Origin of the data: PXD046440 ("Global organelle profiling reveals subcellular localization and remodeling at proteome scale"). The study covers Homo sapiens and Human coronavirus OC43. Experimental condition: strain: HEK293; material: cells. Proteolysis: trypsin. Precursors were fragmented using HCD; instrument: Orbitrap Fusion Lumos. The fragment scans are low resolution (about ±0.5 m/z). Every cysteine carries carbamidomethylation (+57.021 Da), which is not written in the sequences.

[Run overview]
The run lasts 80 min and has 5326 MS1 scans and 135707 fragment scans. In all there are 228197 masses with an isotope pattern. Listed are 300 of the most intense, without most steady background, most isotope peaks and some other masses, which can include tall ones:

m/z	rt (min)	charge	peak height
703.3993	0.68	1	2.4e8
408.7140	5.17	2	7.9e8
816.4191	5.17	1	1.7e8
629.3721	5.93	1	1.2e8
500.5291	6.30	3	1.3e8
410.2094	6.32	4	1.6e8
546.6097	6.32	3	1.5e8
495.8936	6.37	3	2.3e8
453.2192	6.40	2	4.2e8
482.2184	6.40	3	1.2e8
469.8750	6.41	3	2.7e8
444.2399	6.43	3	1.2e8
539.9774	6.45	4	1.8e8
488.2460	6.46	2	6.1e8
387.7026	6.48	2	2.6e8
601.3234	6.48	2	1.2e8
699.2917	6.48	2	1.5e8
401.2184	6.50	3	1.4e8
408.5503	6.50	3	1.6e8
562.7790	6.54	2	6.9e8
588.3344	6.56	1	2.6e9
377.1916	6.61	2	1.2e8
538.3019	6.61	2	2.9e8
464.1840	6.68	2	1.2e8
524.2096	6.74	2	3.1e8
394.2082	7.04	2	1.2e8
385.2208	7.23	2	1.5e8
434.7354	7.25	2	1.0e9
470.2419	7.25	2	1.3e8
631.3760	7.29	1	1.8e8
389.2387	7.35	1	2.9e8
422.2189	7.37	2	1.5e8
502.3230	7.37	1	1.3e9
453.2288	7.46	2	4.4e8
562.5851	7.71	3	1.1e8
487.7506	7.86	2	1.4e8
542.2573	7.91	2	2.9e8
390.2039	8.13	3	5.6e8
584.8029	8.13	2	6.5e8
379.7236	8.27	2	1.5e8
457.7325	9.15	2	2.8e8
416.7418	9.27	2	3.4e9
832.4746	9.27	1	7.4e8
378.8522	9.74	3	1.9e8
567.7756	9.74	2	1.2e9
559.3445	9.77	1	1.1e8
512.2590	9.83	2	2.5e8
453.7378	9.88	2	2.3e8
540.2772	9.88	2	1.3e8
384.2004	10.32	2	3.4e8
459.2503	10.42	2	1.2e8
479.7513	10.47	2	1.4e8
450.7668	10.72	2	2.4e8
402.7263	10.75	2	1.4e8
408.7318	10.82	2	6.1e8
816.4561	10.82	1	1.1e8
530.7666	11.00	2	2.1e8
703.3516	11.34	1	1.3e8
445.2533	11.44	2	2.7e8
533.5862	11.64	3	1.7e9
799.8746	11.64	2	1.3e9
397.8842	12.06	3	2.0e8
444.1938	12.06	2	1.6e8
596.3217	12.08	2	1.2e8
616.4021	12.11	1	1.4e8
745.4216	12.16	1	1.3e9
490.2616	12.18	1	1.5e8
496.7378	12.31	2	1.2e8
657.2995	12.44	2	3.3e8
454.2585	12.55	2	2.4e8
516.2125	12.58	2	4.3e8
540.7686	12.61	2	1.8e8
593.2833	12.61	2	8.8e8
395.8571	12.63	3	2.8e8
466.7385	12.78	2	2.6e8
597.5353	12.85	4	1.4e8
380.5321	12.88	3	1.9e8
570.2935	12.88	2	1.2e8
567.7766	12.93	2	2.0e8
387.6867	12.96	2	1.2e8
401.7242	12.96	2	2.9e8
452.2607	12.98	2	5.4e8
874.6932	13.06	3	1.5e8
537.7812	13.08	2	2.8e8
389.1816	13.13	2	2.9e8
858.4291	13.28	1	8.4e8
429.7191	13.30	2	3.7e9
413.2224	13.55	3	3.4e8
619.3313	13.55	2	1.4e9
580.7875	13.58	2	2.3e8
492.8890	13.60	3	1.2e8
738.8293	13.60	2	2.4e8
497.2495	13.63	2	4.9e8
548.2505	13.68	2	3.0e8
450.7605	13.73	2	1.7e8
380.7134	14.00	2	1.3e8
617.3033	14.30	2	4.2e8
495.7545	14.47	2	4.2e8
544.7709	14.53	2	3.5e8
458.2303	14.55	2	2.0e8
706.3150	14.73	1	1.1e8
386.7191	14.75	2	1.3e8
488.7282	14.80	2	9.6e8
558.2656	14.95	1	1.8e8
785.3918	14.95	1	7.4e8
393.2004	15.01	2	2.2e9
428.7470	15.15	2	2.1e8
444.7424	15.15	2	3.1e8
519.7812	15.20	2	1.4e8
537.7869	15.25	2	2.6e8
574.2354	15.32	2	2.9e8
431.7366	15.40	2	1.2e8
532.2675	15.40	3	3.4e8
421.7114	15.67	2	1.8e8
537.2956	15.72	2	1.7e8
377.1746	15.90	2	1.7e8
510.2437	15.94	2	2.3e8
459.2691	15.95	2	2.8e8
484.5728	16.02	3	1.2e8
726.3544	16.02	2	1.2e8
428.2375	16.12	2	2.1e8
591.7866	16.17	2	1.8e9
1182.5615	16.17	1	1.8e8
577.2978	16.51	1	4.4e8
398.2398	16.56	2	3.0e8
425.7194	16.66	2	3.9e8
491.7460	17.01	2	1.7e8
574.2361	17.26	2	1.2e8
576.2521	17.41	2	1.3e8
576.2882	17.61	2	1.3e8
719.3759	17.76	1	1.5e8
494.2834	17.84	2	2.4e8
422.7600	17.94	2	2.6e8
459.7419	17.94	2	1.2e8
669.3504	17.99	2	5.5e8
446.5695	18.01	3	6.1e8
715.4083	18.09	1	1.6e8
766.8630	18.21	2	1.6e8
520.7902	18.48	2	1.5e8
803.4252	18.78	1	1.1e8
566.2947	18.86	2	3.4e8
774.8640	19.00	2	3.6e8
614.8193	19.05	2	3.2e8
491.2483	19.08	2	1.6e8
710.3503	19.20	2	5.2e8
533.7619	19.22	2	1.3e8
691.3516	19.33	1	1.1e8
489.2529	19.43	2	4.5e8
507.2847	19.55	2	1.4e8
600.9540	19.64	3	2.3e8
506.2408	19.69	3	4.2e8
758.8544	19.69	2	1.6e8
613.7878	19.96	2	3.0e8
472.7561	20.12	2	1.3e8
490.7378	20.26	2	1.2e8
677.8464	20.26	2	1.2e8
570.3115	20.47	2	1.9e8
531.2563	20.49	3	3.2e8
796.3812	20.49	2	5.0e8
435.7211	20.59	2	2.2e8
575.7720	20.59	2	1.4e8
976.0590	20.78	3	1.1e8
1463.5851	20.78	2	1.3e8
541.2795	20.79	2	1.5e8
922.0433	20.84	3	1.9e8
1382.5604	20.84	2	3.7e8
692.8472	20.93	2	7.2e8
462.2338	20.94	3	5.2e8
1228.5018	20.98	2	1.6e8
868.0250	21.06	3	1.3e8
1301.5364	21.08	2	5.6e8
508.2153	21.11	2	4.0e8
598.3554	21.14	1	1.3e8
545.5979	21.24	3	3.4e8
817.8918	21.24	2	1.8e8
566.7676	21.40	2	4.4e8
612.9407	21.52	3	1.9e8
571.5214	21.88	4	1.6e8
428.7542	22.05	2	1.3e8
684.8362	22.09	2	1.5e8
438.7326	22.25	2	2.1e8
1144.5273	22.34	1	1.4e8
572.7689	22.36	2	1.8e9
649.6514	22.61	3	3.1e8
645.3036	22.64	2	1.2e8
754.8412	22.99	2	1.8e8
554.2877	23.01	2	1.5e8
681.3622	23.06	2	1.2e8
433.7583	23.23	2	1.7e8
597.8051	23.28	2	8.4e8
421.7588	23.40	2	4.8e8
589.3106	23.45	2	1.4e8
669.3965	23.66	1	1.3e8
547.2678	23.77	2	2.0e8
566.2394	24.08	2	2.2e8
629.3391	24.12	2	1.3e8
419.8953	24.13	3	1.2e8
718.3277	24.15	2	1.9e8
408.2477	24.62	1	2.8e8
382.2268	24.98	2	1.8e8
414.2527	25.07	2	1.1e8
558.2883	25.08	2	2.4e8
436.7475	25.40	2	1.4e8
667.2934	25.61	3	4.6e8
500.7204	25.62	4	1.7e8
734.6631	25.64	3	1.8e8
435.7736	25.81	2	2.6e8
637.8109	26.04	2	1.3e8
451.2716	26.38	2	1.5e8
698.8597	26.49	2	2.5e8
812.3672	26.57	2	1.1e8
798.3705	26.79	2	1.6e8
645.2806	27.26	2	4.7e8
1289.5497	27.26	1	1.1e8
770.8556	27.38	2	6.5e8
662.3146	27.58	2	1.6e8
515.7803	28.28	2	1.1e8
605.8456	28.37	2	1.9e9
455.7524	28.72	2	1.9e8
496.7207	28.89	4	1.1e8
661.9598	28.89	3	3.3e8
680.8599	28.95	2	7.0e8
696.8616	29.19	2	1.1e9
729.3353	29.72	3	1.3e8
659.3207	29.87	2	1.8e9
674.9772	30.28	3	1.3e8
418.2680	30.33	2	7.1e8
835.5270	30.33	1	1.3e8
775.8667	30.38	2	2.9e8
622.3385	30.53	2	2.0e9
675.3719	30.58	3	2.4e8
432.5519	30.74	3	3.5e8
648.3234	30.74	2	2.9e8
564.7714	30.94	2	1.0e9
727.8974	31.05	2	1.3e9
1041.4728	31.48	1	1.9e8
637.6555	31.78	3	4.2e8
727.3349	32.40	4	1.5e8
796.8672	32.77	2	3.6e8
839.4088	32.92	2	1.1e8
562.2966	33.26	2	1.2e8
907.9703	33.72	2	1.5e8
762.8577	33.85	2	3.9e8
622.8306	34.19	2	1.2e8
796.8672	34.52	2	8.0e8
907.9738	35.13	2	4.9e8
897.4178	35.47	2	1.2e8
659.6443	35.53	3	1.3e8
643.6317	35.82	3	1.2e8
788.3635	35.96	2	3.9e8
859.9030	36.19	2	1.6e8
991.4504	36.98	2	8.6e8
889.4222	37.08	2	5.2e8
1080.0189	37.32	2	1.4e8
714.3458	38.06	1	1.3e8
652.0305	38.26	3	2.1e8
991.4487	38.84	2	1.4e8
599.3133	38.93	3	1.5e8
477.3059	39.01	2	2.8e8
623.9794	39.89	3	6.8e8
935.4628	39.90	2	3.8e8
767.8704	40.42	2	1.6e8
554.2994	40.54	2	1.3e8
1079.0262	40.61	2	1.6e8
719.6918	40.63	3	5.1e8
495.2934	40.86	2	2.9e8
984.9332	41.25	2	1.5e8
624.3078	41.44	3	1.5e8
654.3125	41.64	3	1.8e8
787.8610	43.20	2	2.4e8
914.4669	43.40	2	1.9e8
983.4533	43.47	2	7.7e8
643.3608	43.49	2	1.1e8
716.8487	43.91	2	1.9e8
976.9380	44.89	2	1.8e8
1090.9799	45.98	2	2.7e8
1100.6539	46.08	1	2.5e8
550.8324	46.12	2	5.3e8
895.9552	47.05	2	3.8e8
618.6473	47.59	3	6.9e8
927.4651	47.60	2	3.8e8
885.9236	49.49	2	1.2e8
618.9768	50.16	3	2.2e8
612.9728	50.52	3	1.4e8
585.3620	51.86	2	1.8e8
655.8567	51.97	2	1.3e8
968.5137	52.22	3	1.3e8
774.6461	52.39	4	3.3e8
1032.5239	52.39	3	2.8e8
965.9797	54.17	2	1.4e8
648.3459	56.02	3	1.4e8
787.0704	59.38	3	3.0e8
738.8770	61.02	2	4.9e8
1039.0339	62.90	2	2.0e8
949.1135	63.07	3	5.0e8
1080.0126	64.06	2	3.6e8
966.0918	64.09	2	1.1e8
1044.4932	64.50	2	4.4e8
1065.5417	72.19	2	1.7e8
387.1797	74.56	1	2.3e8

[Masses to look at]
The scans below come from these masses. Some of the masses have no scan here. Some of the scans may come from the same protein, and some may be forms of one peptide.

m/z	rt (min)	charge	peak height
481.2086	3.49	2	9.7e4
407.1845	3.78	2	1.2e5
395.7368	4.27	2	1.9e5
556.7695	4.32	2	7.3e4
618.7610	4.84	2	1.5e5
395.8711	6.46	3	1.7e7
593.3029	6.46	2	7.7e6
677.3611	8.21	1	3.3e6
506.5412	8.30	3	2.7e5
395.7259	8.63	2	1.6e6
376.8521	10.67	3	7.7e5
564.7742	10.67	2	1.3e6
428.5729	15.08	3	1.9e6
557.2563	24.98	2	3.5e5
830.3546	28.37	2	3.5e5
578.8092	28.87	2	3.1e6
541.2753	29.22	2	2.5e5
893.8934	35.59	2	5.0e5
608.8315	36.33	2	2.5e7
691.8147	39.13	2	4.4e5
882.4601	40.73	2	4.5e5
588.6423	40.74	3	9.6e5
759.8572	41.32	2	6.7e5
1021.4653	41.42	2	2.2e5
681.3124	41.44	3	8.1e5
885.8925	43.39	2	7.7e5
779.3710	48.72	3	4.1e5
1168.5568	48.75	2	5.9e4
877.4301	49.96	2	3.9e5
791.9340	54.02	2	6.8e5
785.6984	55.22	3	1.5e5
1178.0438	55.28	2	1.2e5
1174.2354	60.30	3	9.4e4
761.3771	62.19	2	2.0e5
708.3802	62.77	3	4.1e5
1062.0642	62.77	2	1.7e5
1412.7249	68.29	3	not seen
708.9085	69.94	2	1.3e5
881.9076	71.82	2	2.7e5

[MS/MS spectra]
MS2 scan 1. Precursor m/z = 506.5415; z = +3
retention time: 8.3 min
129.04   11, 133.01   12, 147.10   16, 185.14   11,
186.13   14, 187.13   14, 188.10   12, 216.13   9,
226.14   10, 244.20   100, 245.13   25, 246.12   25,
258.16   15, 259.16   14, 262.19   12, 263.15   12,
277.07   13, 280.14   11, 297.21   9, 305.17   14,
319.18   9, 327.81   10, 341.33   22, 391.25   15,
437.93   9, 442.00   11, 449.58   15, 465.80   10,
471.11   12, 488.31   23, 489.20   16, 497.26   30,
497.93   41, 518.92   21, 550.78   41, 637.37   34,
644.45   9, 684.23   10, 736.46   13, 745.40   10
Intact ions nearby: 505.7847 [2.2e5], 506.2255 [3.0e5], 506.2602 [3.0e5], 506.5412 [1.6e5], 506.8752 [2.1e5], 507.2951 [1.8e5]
Ion assignments:
y(7)(2+) 437.93
y(9)(2+) 550.78
b(6) 644.45
b(5)-18 497.26
a(3) 277.07
b(3) or y(2)-17 305.17
Likeliest peptide: SGCIPENHGEDM[+15.9949]R
P(correct): 90%

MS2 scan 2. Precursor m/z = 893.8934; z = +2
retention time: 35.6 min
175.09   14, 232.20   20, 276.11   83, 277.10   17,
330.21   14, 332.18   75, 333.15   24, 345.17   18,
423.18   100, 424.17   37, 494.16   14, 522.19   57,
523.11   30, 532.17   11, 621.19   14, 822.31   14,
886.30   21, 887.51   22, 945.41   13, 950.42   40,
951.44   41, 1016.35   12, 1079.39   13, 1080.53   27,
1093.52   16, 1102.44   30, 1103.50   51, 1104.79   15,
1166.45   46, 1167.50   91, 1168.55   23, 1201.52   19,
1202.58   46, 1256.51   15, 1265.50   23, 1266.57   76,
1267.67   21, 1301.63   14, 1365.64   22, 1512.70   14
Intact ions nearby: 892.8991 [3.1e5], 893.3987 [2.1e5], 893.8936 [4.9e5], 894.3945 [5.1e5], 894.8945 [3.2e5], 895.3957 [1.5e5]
Ion assignments:
y(1) 175.09
y(2) 232.20
y(3) 345.17
y(7) 822.31
y(9) 950.42
y(11) 1166.45
y(12) 1265.50
b(2) 276.11
b(3) 423.18
b(4) 522.19
b(5) 621.19
a(4) 494.16
y(10) or b(10) 1079.39
b(3) isotope 424.17
Likeliest peptide: DCFVVSEGANTM[+15.9949]DIGR
P(correct): 99%

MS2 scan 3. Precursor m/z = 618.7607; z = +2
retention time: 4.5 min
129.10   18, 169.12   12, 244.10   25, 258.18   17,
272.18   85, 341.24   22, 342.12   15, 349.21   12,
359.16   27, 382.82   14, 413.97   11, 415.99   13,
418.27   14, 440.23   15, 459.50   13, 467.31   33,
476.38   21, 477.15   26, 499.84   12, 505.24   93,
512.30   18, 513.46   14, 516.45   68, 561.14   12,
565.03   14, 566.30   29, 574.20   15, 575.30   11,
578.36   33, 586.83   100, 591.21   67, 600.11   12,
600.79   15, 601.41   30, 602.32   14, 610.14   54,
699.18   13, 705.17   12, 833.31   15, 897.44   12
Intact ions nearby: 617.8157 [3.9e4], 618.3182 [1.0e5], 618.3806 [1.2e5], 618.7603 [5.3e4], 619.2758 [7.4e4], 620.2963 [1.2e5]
Ion assignments:
y(4) 476.38
y(5) 591.21
y(1)-18 129.10
y(2)-18 258.18
y(5)-17 574.20
p-18(2+) 610.14
Likeliest peptide: [+42.0106]-M[+15.9949]EGNRDEAEK
P(correct): 90%

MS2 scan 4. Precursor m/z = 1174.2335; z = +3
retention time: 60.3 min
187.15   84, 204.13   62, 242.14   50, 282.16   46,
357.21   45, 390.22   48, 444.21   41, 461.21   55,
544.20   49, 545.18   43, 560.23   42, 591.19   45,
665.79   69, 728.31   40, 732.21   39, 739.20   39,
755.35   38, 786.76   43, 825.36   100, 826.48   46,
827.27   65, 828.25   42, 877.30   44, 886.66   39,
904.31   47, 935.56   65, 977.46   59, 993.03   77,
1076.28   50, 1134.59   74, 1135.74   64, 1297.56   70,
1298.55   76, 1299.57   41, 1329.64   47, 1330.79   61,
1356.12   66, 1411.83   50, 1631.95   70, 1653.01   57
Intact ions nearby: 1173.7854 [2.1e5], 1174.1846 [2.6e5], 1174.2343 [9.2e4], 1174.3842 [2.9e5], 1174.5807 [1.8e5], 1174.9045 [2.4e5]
Ion assignments:
y(2) 204.13
y(4) 390.22
y(5) 461.21
y(6) 560.23
y(12) 1134.59
y(13) 1297.56
b(3) 357.21
b(9) 977.46
b(11)(2+) 591.19
b(17)(2+) 935.56
y(12) isotope 1135.74
Likeliest peptide: SLRPSGSYEFGTCEAQVLQLYTEDGTAVASVGK
P(correct): 90%

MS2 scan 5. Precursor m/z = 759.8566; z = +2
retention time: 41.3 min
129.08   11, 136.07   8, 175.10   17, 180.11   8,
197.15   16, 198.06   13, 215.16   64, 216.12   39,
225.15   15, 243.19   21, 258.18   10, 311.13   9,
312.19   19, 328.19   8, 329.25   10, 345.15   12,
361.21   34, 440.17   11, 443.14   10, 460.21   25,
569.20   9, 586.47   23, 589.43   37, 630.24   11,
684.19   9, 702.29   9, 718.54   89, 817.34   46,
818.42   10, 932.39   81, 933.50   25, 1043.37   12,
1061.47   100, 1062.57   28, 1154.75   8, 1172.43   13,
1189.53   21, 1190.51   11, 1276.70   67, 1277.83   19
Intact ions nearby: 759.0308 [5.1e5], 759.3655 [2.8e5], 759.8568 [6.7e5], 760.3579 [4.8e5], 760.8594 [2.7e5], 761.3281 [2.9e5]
Ion assignments:
y(1) 175.10
y(2) 361.21
y(3) 460.21
y(4) 589.43
y(6) 817.34
y(7) 932.39
y(8) 1061.47
y(9) 1189.53
y(10) 1276.70
b(2) 243.19
b(6) 702.29
y(3)-17 443.14
y(8)-18 1043.37
y(9)-17 1172.43
y(9)-18(2+) 586.47
b(2)-18 225.15
b(3)-18 312.19
b(4)-18 440.17
b(5)-18 569.20
b(6)-18 684.19
a(2) 215.16
y(6) isotope 818.42
y(7) isotope 933.50
y(8) isotope 1062.57
y(9) isotope 1190.51
y(10) isotope 1277.83
Likeliest peptide: ELSQEDVEEVWR
P(correct): 99%

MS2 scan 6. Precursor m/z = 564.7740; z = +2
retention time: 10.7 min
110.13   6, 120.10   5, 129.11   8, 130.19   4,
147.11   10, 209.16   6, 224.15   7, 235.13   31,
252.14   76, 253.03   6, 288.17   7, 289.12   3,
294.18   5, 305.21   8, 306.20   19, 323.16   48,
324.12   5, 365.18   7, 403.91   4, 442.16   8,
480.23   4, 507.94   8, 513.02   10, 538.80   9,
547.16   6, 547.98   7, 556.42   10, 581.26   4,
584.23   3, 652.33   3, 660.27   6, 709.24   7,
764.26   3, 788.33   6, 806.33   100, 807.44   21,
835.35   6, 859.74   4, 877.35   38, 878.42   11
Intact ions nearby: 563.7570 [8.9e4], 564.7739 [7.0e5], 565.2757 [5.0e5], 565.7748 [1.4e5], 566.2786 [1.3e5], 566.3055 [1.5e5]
Ion assignments:
y(1) 147.11
y(2) 294.18
y(3) 365.18
y(4) 480.23
y(5) 581.26
y(6) 652.33
y(7) 709.24
y(8) 806.33
y(9) 877.35
y(10)(2+) 507.94
b(2) 252.14
b(3) 323.16
b(8) 764.26
b(9) 835.35
y(1)-18 129.11
y(8)-18 788.33
b(2)-17 235.13
b(3)-18 305.21
b(3)-17 306.20
a(2) 224.15
imm. H 110.13
imm. F 120.10
y(8) isotope 807.44
y(9) isotope 878.42
Likeliest peptide: NHAPGATDAFK
P(correct): 99%

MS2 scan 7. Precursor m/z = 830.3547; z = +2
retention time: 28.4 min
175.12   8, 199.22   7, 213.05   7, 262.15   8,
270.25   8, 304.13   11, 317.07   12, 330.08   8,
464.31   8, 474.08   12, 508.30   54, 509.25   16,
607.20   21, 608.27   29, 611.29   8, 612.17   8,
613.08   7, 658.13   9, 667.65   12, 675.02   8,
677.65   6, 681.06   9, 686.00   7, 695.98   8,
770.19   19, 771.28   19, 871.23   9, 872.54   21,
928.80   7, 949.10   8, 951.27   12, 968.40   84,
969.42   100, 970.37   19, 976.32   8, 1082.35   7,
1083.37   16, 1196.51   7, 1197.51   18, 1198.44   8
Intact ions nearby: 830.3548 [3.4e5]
Ion assignments:
y(1) 175.12
y(2) 304.13
y(4) 508.30
y(5) 607.20
y(6) 770.19
y(7) 871.23
y(8) 968.40
y(9) 1082.35
y(10) 1196.51
b(3) 317.07
b(6)-17 675.02
b(7)-18 771.28
y(4) isotope 509.25
Likeliest peptide: SNDM[+15.9949]NNPTYVGFER
P(correct): 99%

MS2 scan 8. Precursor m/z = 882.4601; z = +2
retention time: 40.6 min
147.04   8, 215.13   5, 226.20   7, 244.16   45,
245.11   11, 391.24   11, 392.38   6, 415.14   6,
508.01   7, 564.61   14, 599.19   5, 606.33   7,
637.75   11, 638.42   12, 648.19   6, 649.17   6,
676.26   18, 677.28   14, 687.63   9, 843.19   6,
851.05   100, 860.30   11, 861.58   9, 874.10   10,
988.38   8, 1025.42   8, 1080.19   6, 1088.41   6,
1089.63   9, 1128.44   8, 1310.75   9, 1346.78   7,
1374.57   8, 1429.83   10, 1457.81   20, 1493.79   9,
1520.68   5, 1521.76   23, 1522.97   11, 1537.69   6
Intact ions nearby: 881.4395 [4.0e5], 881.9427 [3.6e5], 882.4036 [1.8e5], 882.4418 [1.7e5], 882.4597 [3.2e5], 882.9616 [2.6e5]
Ion assignments:
y(1) 147.04
y(2) 244.16
y(3) 391.24
y(10) 1088.41
b(5) 676.26
b(7) 860.30
b(11)(2+) 637.75
b(12)(2+) 687.63
b(13) 1520.68
y(2)-18 226.20
a(5) 648.19
Likeliest peptide: YRDQIPSPGLM[+15.9949]VFPK
P(correct): 98%

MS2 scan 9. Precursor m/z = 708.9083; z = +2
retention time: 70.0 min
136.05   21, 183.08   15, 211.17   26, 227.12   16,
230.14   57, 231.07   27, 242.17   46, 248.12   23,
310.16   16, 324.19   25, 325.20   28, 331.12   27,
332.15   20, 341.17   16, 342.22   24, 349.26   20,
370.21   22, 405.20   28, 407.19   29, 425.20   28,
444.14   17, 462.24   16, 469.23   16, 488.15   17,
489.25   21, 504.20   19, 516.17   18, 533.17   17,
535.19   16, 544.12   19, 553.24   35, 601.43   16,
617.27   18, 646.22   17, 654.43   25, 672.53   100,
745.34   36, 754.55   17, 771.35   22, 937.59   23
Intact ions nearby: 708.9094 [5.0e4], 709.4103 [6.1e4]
Ion assignments:
y(2) 248.12
y(3) 349.26
y(4) 462.24
y(6) 672.53
y(7) 771.35
b(3) 242.17
b(4) 370.21
b(5) 533.17
b(6) 646.22
b(7) 745.34
y(2)-18 230.14
y(3)-18 331.12
y(6)-18 654.43
b(5)-17 516.17
b(9)-18 937.59
a(4) 342.22
imm. Y 136.05
Likeliest peptide: GALQYLVPILTQT
P(correct): 99%

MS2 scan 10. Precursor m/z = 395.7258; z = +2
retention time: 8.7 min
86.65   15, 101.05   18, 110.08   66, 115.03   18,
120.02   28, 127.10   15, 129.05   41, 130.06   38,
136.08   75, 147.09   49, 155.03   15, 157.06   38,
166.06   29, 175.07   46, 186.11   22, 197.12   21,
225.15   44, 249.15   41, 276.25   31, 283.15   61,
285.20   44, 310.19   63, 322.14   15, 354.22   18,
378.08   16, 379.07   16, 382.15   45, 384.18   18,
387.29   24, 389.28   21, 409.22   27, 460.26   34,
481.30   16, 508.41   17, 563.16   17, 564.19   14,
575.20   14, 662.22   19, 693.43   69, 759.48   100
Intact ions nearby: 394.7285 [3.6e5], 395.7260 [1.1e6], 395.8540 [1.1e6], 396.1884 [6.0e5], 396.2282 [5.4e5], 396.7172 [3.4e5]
Ion assignments:
y(1) 147.09
y(2) 310.19
y(3) 409.22
y(4) 508.41
y(6) 693.43
b(2) 155.03
b(3) 283.15
b(4) 382.15
b(5) 481.30
y(1)-18 129.05
a(2) 127.10
a(4) 354.22
imm. Y 136.08
Likeliest peptide: PGQVVYK
P(correct): 99%

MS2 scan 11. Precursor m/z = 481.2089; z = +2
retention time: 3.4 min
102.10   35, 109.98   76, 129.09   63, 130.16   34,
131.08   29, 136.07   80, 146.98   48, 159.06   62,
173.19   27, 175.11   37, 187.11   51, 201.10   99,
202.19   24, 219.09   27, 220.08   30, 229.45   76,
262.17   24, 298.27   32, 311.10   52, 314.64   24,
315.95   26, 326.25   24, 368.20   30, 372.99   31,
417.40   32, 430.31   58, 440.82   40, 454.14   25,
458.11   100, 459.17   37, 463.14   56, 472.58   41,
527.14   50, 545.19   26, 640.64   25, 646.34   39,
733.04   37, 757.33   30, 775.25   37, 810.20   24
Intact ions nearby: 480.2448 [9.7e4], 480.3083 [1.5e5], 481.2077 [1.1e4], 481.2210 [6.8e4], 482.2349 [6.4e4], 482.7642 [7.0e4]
Ion assignments:
y(1) 146.98
y(4) 430.31
y(5) 545.19
y(6) 646.34
y(7) 775.25
b(2) 187.11
b(3) 315.95
y(1)-18 129.09
y(6)-18(2+) 314.64
a(2) 159.06
p-18(2+) 472.58
Likeliest peptide: DAETDGPEK
P(correct): 99%

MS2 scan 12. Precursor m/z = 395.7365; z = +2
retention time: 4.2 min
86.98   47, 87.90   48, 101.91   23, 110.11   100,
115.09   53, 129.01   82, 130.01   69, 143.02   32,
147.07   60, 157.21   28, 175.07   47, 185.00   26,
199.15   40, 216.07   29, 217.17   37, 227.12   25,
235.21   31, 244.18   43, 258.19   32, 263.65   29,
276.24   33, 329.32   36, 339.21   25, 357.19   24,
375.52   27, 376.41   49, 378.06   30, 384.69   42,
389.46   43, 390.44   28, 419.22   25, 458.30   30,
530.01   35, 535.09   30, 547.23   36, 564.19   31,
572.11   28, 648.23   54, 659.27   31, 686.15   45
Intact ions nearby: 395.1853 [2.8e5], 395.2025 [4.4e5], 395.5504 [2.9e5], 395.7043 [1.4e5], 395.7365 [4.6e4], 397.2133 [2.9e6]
Ion assignments: -
Likeliest peptide: unknown

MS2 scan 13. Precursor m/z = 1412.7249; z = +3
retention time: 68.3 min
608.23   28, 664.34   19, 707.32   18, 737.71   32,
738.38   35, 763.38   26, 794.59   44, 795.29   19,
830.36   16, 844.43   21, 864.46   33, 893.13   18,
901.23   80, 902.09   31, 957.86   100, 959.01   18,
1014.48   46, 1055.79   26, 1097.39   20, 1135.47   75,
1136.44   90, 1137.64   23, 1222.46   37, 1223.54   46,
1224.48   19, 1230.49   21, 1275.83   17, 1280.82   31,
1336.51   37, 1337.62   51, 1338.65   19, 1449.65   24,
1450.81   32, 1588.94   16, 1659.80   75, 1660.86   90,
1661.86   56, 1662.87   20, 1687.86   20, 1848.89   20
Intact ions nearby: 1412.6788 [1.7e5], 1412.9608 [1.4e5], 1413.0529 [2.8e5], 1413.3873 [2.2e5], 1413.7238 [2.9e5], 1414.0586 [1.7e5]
Ion assignments:
y(4) 608.23
y(5) 707.32
y(9) 1135.47
y(10) 1222.46
y(11) 1336.51
y(12) 1449.65
y(14) 1659.80
y(14)(2+) 830.36
y(22)(2+) 1275.83
b(6) 664.34
b(7) 763.38
b(8) 864.46
b(11) 1223.54
b(14)(2+) 794.59
b(15)(2+) 844.43
b(16)(2+) 901.23
b(17)(2+) 957.86
b(18)(2+) 1014.48
b(24)(2+) 1337.62
b(26)(2+) 1450.81
b(19)-18(2+) 1055.79
b(13)(2+) or b(20)-18(3+) 737.71
b(11) isotope 1224.48
y(14) isotope 1660.86
Likeliest peptide: VLISNHVTPFDHNIVNLLTTCSTPLLNSPPSFVCWSR
P(correct): 90%

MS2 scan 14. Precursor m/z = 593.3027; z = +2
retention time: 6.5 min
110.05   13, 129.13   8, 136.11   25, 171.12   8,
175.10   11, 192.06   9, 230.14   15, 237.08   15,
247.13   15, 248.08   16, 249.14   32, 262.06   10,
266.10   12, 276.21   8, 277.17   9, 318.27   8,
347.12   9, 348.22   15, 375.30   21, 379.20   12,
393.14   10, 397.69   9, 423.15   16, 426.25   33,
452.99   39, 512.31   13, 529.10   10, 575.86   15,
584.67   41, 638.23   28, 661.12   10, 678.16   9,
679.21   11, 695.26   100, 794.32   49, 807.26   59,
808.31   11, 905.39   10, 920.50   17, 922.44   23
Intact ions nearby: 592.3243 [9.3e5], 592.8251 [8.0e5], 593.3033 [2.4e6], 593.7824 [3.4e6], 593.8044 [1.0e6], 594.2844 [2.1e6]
Ion assignments:
y(2) 262.06
y(6) 807.26
y(7) 920.50
b(2) 266.10
b(3) 379.20
y(1)-18 129.13
b(2)-18 248.08
b(2)-17 249.14
p-18(2+) 584.67
imm. H 110.05
imm. Y 136.11
y(6) isotope 808.31
Likeliest peptide: QHIPYREDK
P(correct): 98%

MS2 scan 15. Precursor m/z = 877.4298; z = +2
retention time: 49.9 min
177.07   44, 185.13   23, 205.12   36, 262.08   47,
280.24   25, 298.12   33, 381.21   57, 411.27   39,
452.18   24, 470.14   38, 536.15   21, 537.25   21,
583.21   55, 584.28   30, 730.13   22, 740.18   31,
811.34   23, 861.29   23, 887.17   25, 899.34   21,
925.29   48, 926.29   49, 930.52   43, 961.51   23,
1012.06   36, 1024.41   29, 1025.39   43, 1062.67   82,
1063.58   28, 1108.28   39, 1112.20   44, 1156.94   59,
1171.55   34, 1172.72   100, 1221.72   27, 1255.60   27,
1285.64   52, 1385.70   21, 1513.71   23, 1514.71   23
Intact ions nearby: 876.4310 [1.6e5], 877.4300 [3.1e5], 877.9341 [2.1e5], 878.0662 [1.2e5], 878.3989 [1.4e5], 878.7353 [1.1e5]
Ion assignments:
y(4) 536.15
y(6) 740.18
y(7) 811.34
y(8) 925.29
y(9) 1024.41
y(10) 1171.55
b(5) 470.14
b(6) 583.21
b(7) 730.13
b(5)-18 452.18
Likeliest peptide: GDPSLLFVNAGM[+15.9949]NQFK
P(correct): 90%

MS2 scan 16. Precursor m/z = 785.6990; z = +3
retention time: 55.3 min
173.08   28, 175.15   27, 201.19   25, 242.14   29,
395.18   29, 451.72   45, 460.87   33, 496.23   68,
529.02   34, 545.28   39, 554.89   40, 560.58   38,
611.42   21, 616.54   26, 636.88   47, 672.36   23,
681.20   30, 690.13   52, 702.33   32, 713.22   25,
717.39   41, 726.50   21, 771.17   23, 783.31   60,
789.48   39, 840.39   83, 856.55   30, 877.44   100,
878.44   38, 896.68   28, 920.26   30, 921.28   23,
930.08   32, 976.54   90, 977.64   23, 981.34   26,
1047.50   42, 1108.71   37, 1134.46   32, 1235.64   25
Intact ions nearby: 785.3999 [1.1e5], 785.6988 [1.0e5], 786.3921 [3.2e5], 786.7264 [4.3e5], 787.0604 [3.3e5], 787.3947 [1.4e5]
Ion assignments:
y(1) 175.15
y(5) 545.28
y(6) 616.54
y(7) 717.39
y(8) 877.44
y(9) 976.54
y(10) 1047.50
y(11) 1134.46
y(12) 1235.64
y(19)(2+) 981.34
b(6) 702.33
b(8) 920.26
b(11)(2+) 611.42
b(13)(2+) 690.13
b(13)-18(2+) 681.20
b(3) or b(7)(2+) 395.18
y(8) isotope 878.44
y(9) isotope 977.64
Likeliest peptide: CM[+15.9949]SPPISMAETSAVCTAASVIR
P(correct): 99%

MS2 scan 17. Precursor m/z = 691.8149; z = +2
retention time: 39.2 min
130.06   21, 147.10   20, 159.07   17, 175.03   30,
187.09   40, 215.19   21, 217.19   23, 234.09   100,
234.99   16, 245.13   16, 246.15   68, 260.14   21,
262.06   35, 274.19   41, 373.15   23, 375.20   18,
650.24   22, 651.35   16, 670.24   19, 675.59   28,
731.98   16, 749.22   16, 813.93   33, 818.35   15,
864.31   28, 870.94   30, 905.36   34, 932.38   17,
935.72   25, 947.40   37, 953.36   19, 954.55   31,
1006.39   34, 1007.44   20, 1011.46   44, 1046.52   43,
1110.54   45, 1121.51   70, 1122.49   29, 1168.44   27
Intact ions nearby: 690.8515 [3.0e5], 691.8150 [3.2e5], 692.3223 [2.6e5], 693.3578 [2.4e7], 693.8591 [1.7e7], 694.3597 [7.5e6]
Ion assignments:
y(1) 147.10
y(2) 260.14
y(3) 375.20
y(6) 818.35
y(7) 905.36
y(8) 1006.39
y(9) 1121.51
b(2) 262.06
y(1)-17 130.06
b(2)-17 245.13
a(2) 234.09
imm. W 159.07
y(8) isotope 1007.44
y(9) isotope 1122.49
Likeliest peptide: NFDTSQWEDIK
P(correct): 99%

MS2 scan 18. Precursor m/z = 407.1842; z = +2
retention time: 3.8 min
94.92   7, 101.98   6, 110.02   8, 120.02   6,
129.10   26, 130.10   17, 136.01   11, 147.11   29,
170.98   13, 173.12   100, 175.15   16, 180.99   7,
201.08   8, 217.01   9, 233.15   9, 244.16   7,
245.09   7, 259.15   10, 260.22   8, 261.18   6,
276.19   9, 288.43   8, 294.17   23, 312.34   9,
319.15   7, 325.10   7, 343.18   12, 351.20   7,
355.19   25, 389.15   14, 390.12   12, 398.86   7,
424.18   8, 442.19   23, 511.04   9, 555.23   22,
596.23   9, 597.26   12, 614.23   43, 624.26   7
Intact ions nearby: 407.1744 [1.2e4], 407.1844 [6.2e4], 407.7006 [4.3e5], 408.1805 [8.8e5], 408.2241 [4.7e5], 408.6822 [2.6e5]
Ion assignments:
y(1) 147.11
y(2) 294.17
y(5) 597.26
b(2) 217.01
y(1)-18 129.10
a(1) 101.98
a(3) or y(2)-18 276.19
imm. F 120.02
Likeliest peptide: ESSTDFK
P(correct): 90%

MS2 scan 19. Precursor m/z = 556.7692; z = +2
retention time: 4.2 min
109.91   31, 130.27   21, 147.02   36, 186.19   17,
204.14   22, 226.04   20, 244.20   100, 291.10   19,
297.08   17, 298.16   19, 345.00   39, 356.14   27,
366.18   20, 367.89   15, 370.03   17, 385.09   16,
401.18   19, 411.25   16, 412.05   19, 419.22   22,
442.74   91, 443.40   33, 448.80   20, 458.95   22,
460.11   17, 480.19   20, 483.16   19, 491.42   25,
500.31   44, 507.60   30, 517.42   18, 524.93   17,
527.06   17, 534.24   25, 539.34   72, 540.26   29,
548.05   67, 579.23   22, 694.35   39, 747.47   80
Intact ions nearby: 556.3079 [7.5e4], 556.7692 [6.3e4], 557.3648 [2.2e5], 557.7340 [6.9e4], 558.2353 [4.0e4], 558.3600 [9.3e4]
Ion assignments:
y(1) 147.02
y(2) 204.14
y(3) 291.10
y(4) 419.22
y(5) 534.24
y(7) 747.47
y(8)(2+) 442.74
y(9)(2+) 500.31
b(3) 366.18
b(4) 480.19
b(5) 579.23
b(6) 694.35
y(2)-18 186.19
y(4)-18 401.18
p-18(2+) 548.05
imm. H 109.91
Likeliest peptide: LDHNVDQSGK
P(correct): 99%

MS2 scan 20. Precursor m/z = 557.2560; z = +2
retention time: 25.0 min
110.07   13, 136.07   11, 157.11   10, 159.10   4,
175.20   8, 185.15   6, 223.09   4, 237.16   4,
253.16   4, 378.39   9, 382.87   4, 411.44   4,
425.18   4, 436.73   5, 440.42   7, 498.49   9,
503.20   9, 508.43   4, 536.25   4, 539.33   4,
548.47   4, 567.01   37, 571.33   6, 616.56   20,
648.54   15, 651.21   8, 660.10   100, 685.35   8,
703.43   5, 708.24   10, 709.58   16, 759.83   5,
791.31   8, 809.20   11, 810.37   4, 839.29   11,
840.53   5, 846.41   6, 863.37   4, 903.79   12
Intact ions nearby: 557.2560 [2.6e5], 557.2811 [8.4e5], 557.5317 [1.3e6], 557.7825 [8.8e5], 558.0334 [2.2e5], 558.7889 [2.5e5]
Ion assignments:
y(4) 503.20
y(5) 616.56
y(6) 703.43
y(7) 863.37
b(6) 708.24
y(6)-18 685.35
y(7)-17 846.41
a(2) 223.09
p-18(2+) 548.47
Likeliest peptide: YSCSLPCVK
P(correct): 98%

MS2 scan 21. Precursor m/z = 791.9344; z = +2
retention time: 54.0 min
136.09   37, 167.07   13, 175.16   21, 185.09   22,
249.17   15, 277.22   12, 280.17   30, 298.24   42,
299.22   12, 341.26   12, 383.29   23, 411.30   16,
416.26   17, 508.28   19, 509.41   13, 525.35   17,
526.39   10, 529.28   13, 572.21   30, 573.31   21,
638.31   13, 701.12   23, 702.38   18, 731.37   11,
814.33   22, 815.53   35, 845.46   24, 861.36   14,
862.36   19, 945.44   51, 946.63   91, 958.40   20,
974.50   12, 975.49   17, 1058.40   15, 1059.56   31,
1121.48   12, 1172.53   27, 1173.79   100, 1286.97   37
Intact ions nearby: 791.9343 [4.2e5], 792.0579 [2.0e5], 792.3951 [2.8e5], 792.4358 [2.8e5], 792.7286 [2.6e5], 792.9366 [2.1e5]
Ion assignments:
y(1) 175.16
y(5) 572.21
y(6) 701.12
y(7) 814.33
y(8) 945.44
y(9) 1058.40
y(10) 1172.53
b(2) 185.09
b(3) 298.24
b(4) 411.30
b(5) 525.35
b(6) 638.31
b(2)-18 167.07
b(3)-18 280.17
b(5)-17 508.28
a(4) 383.29
Likeliest peptide: PSLINIMIEPQATR
P(correct): 99%

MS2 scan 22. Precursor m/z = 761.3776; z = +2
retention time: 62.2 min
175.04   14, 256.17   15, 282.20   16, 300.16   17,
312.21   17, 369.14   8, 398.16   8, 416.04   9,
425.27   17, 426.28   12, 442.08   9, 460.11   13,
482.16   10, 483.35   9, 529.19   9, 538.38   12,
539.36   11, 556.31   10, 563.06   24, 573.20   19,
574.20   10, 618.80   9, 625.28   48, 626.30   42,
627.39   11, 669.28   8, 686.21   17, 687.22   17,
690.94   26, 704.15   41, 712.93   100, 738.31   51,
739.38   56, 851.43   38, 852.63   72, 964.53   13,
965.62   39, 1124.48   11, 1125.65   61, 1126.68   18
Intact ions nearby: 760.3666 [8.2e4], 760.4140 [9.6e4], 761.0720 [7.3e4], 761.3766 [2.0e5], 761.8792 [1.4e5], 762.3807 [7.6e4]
Ion assignments:
y(1) 175.04
y(2) 312.21
y(3) 425.27
y(4) 538.38
y(5) 625.28
y(6) 738.31
y(7) 851.43
y(8) 964.53
y(9) 1124.48
b(3) 398.16
b(3)-98 300.16
b(4)-98 460.11
b(5)-98 573.20
b(6)-98 686.21
Likeliest peptide: S[+79.9663]TECLLLSLLHR
P(correct): 65%
Competing matches: ST[+79.9663]ECLLLSLLHR (prob. 30%)

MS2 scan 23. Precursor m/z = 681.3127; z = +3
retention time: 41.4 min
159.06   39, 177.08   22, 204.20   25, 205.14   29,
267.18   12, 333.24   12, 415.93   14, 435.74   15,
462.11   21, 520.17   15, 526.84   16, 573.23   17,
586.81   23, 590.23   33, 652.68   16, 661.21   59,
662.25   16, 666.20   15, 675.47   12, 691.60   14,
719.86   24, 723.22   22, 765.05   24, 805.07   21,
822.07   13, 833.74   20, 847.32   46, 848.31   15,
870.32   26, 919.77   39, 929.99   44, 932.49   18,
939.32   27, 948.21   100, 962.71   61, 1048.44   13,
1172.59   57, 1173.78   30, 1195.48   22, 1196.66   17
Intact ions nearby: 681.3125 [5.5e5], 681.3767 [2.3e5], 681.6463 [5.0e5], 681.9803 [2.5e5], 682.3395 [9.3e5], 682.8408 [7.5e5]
Ion assignments:
y(2) 204.20
y(3) 333.24
y(4) 462.11
y(5) 590.23
y(6) 661.21
y(7) 847.32
y(8) 962.71
y(10) 1172.59
y(10)(2+) 586.81
y(12)(2+) 719.86
y(14)(2+) 805.07
b(2) 205.14
b(8) 870.32
b(8)(2+) 435.74
b(11) 1195.48
b(12)(2+) 691.60
y(5)-17 573.23
b(7)-18 723.22
a(2) 177.08
b(16)(2+) or y(16)(2+) 919.77
y(17)(2+) or b(17)(2+) 948.21
p-18(3+) 675.47
imm. W 159.06
y(6) isotope 662.25
y(7) isotope 848.31
y(10) isotope 1173.78
b(11) isotope 1196.66
Likeliest peptide: FGNDGLHEPLDWAQEEGK
P(correct): 99%

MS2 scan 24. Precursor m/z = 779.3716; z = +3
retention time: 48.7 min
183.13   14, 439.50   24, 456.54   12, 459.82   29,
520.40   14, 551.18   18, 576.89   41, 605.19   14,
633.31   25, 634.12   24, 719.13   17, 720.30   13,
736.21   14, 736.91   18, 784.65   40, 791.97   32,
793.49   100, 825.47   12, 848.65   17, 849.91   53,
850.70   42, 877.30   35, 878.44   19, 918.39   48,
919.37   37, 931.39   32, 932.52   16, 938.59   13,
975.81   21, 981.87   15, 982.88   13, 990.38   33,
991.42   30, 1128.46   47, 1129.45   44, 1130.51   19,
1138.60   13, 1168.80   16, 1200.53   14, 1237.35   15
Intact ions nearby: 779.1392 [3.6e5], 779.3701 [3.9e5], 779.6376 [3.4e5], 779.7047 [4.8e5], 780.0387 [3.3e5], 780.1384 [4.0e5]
Ion assignments:
y(7) 918.39
y(7)(2+) 459.82
y(9) 1128.46
b(5) 551.18
b(9) 877.30
b(10) 990.38
b(12)(2+) 605.19
b(9) isotope 878.44
Likeliest peptide: GHIENPGDGLFAPLPTYSYCK
P(correct): 90%

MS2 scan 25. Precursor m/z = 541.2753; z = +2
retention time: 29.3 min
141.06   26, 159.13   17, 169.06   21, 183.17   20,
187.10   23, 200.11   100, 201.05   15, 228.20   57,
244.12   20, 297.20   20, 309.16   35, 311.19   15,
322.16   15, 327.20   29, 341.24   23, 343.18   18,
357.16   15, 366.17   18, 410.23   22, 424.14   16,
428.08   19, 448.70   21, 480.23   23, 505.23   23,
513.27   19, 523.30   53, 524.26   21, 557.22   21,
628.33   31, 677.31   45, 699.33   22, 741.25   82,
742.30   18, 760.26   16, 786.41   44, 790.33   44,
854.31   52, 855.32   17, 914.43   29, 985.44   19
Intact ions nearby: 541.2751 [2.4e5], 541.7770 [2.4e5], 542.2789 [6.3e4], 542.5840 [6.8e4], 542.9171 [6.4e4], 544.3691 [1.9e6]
Ion assignments:
y(4) 480.23
y(6) 741.25
y(7) 854.31
b(2) 228.20
b(3) 341.24
a(2) 200.11
y(6) isotope 742.30
y(7) isotope 855.32
Likeliest peptide: NLINM[+15.9949]GFTR
P(correct): 85%

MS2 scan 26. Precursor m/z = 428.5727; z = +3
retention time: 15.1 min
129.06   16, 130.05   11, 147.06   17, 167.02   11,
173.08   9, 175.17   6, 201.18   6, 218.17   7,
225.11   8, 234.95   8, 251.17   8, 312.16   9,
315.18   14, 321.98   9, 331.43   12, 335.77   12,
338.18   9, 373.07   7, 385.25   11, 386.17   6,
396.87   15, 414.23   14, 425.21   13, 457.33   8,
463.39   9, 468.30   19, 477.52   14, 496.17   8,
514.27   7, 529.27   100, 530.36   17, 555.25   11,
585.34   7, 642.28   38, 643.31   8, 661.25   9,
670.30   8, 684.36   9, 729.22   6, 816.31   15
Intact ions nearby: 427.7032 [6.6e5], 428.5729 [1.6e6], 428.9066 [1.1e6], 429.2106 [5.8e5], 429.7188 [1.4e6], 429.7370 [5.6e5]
Ion assignments:
y(1) 175.17
y(4) 457.33
y(5) 514.27
b(2) 201.18
b(4) 385.25
b(6) 585.34
b(9)(2+) 414.23
b(12)(2+) 555.25
y(3)-17 312.16
y(5)-18 496.17
a(2) 173.08
y(6)(2+) or b(7)(2+) 321.98
y(6) or b(7) 642.28
Likeliest peptide: LSAISLGQGQGPR
P(correct): 95%

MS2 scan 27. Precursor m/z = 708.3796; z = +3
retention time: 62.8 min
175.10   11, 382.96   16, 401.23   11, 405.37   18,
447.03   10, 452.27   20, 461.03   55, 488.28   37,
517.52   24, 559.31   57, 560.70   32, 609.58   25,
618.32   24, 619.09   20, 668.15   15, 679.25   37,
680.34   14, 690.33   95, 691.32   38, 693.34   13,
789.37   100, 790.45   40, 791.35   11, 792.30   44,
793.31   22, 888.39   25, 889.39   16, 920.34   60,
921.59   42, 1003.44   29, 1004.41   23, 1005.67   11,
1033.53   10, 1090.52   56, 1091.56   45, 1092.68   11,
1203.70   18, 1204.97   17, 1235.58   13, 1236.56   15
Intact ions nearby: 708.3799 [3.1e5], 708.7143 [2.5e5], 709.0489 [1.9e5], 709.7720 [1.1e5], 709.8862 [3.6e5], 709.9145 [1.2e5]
Ion assignments:
y(1) 175.10
y(3) 401.23
y(4) 488.28
y(5) 559.31
y(6) 690.33
y(7) 789.37
y(8) 888.39
y(10) 1090.52
y(11) 1203.70
b(6) 679.25
b(7) 792.30
b(8) 920.34
b(8)(2+) 461.03
b(9) 1033.53
b(9)(2+) 517.52
b(10)(2+) 560.70
b(11) 1235.58
b(11)(2+) 618.32
b(12)(2+) 668.15
y(9) or y(18)-18(2+) 1003.44
b(6) isotope 680.34
y(6) isotope 691.32
y(7) isotope 790.45
b(7) isotope 793.31
y(8) isotope 889.39
y(10) isotope 1091.56
Likeliest peptide: VQHQDALQISDVVMASLLR
P(correct): 99%

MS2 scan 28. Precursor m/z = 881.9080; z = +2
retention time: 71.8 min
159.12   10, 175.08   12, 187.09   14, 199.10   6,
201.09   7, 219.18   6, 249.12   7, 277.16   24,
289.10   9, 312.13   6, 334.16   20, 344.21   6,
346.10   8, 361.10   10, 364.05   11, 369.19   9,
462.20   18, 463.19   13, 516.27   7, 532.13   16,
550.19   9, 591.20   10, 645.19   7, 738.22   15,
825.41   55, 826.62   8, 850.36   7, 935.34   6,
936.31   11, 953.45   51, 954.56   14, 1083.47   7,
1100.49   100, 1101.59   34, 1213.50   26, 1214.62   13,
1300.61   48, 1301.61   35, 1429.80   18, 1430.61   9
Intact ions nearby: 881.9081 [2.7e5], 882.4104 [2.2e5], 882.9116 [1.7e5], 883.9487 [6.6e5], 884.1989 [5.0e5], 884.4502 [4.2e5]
Ion assignments:
y(1) 175.08
y(2) 361.10
y(3) 462.20
y(4) 591.20
y(5) 738.22
y(6) 825.41
y(7) 953.45
y(8) 1100.49
y(9) 1213.50
y(10) 1300.61
y(11) 1429.80
b(2) 187.09
b(3) 334.16
b(4) 463.19
b(5) 550.19
y(2)-17 344.21
y(7)-18 935.34
y(7)-17 936.31
y(8)-17 1083.47
b(5)-18 532.13
b(6)-18 645.19
imm. W 159.12
y(7) isotope 954.56
y(8) isotope 1101.59
y(9) isotope 1214.62
y(11) isotope 1430.61
Likeliest peptide: DAFESLFQSFETWR
P(correct): 99%

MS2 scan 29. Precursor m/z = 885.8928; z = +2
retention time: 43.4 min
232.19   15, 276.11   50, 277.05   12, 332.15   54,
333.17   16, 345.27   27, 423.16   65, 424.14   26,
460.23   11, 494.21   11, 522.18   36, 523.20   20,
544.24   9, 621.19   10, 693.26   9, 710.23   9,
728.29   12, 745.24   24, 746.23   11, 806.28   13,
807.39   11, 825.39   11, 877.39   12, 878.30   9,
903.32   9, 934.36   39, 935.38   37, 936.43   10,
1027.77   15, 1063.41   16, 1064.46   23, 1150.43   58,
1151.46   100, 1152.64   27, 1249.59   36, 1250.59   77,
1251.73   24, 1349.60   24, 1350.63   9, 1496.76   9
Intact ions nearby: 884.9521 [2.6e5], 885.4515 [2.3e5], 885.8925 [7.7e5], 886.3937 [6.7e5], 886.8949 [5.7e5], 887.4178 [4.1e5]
Compared with scan 2, this peptide measures about 16.00 Da lighter. Shared peaks include that scan's b(2), b(3), b(4), b(5), y(2) and y(3). Shifted by that mass: that scan's y(7) to 806.28, y(9) to 934.36, y(11) to 1150.43, y(12) to 1249.59.
Ion assignments:
y(2) 232.19
y(3) 345.27
y(4) 460.23
y(7) 806.28
y(8) 877.39
y(9) 934.36
y(10) 1063.41
y(11) 1150.43
y(12) 1249.59
b(2) 276.11
b(3) 423.16
b(4) 522.18
b(5) 621.19
a(4) 494.21
b(3) isotope 424.14
Likeliest peptide: DCFVVSEGANTMDIGR
P(correct): 99%

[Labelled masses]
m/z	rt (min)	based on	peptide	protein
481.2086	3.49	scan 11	DAETDGPEK	PUM2
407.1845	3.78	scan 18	ESSTDFK	SLC26A2
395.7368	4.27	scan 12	unknown	-
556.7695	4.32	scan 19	LDHNVDQSGK	R3HDM1
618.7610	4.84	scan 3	[+42.0106]-M[+15.9949]EGNRDEAEK	DNAJB14
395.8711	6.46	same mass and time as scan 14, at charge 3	QHIPYREDK	CSNK1A1 (or a close relative)
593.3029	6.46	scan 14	QHIPYREDK	CSNK1A1 (or a close relative)
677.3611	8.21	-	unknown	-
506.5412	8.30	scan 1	SGCIPENHGEDM[+15.9949]R	PUS1
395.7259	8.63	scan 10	PGQVVYK	ZDHHC3
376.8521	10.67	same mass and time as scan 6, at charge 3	NHAPGATDAFK	DNAJB14
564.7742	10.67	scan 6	NHAPGATDAFK	DNAJB14
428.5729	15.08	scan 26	LSAISLGQGQGPR	DNAH1
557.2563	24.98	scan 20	YSCSLPCVK	ZNHIT6
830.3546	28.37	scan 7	SNDM[+15.9949]NNPTYVGFER	DEPDC1
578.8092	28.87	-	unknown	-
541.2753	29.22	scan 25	NLINM[+15.9949]GFTR	FAM241A
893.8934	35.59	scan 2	DCFVVSEGANTM[+15.9949]DIGR	HACL1
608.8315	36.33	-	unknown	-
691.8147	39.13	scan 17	NFDTSQWEDIK	TRIM13
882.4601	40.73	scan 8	YRDQIPSPGLM[+15.9949]VFPK	ATP1B3
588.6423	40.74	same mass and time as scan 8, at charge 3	YRDQIPSPGLM[+15.9949]VFPK	ATP1B3
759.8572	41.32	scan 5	ELSQEDVEEVWR	DEPDC1
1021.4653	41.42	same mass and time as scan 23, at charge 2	FGNDGLHEPLDWAQEEGK	PUS1
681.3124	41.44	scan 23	FGNDGLHEPLDWAQEEGK	PUS1
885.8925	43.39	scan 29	DCFVVSEGANTMDIGR	HACL1
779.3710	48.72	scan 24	GHIENPGDGLFAPLPTYSYCK	DEPDC1
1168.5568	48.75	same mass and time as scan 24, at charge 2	GHIENPGDGLFAPLPTYSYCK	DEPDC1
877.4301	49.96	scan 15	GDPSLLFVNAGM[+15.9949]NQFK	AARS2
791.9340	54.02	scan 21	PSLINIMIEPQATR	HACL1
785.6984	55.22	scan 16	CM[+15.9949]SPPISMAETSAVCTAASVIR	HACL1
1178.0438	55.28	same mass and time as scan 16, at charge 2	CM[+15.9949]SPPISMAETSAVCTAASVIR	HACL1
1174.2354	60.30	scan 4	SLRPSGSYEFGTCEAQVLQLYTEDGTAVASVGK	AARS2
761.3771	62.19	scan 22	S[+79.9663]TECLLLSLLHR (site uncertain)	DEPDC1
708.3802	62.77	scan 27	VQHQDALQISDVVMASLLR	KPNB1
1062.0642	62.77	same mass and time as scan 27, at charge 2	VQHQDALQISDVVMASLLR	KPNB1
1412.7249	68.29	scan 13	VLISNHVTPFDHNIVNLLTTCSTPLLNSPPSFVCWSR	AUP1
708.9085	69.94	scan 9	GALQYLVPILTQT	KPNB1
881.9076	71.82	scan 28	DAFESLFQSFETWR	TRIM13

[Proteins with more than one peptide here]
- Scans 1 and 23: 2 peptides of Pseudouridylate synthase 1 homolog (PUS1, Q9Y606). These scans cover residues 123-135 and 347-364 of its 427 residues.
- Scans 2, 16, 21 and 29: 3 peptides of 2-hydroxyacyl-CoA lyase 1 (HACL1, Q9UJ83). These scans cover residues 190-211, 391-406 and 552-565 of its 578 residues.
- Scans 3 and 6: 2 peptides of DnaJ homolog subfamily B member 14 (DNAJB14, Q8TBM8). These scans cover residues 1-10 and 140-150 of its 379 residues.
- Scans 4 and 15: 2 peptides of Alanine--tRNA ligase, mitochondrial (AARS2, Q5JTZ9). These scans cover residues 68-83 and 519-551 of its 985 residues.
- Scans 5, 7, 22 and 24: 4 peptides of DEP domain-containing protein 1A (DEPDC1, Q5TB30). These scans cover residues 180-191, 260-273, 341-352 and 703-723 of its 811 residues.
- Scans 9 and 27: 2 peptides of Importin subunit beta-1 (KPNB1, Q14974). These scans cover residues 317-329 and 595-613 of its 876 residues.
- Scans 17 and 28: 2 peptides of E3 ubiquitin-protein ligase TRIM13 (TRIM13, O60858). These scans cover residues 140-153 and 280-290 of its 407 residues.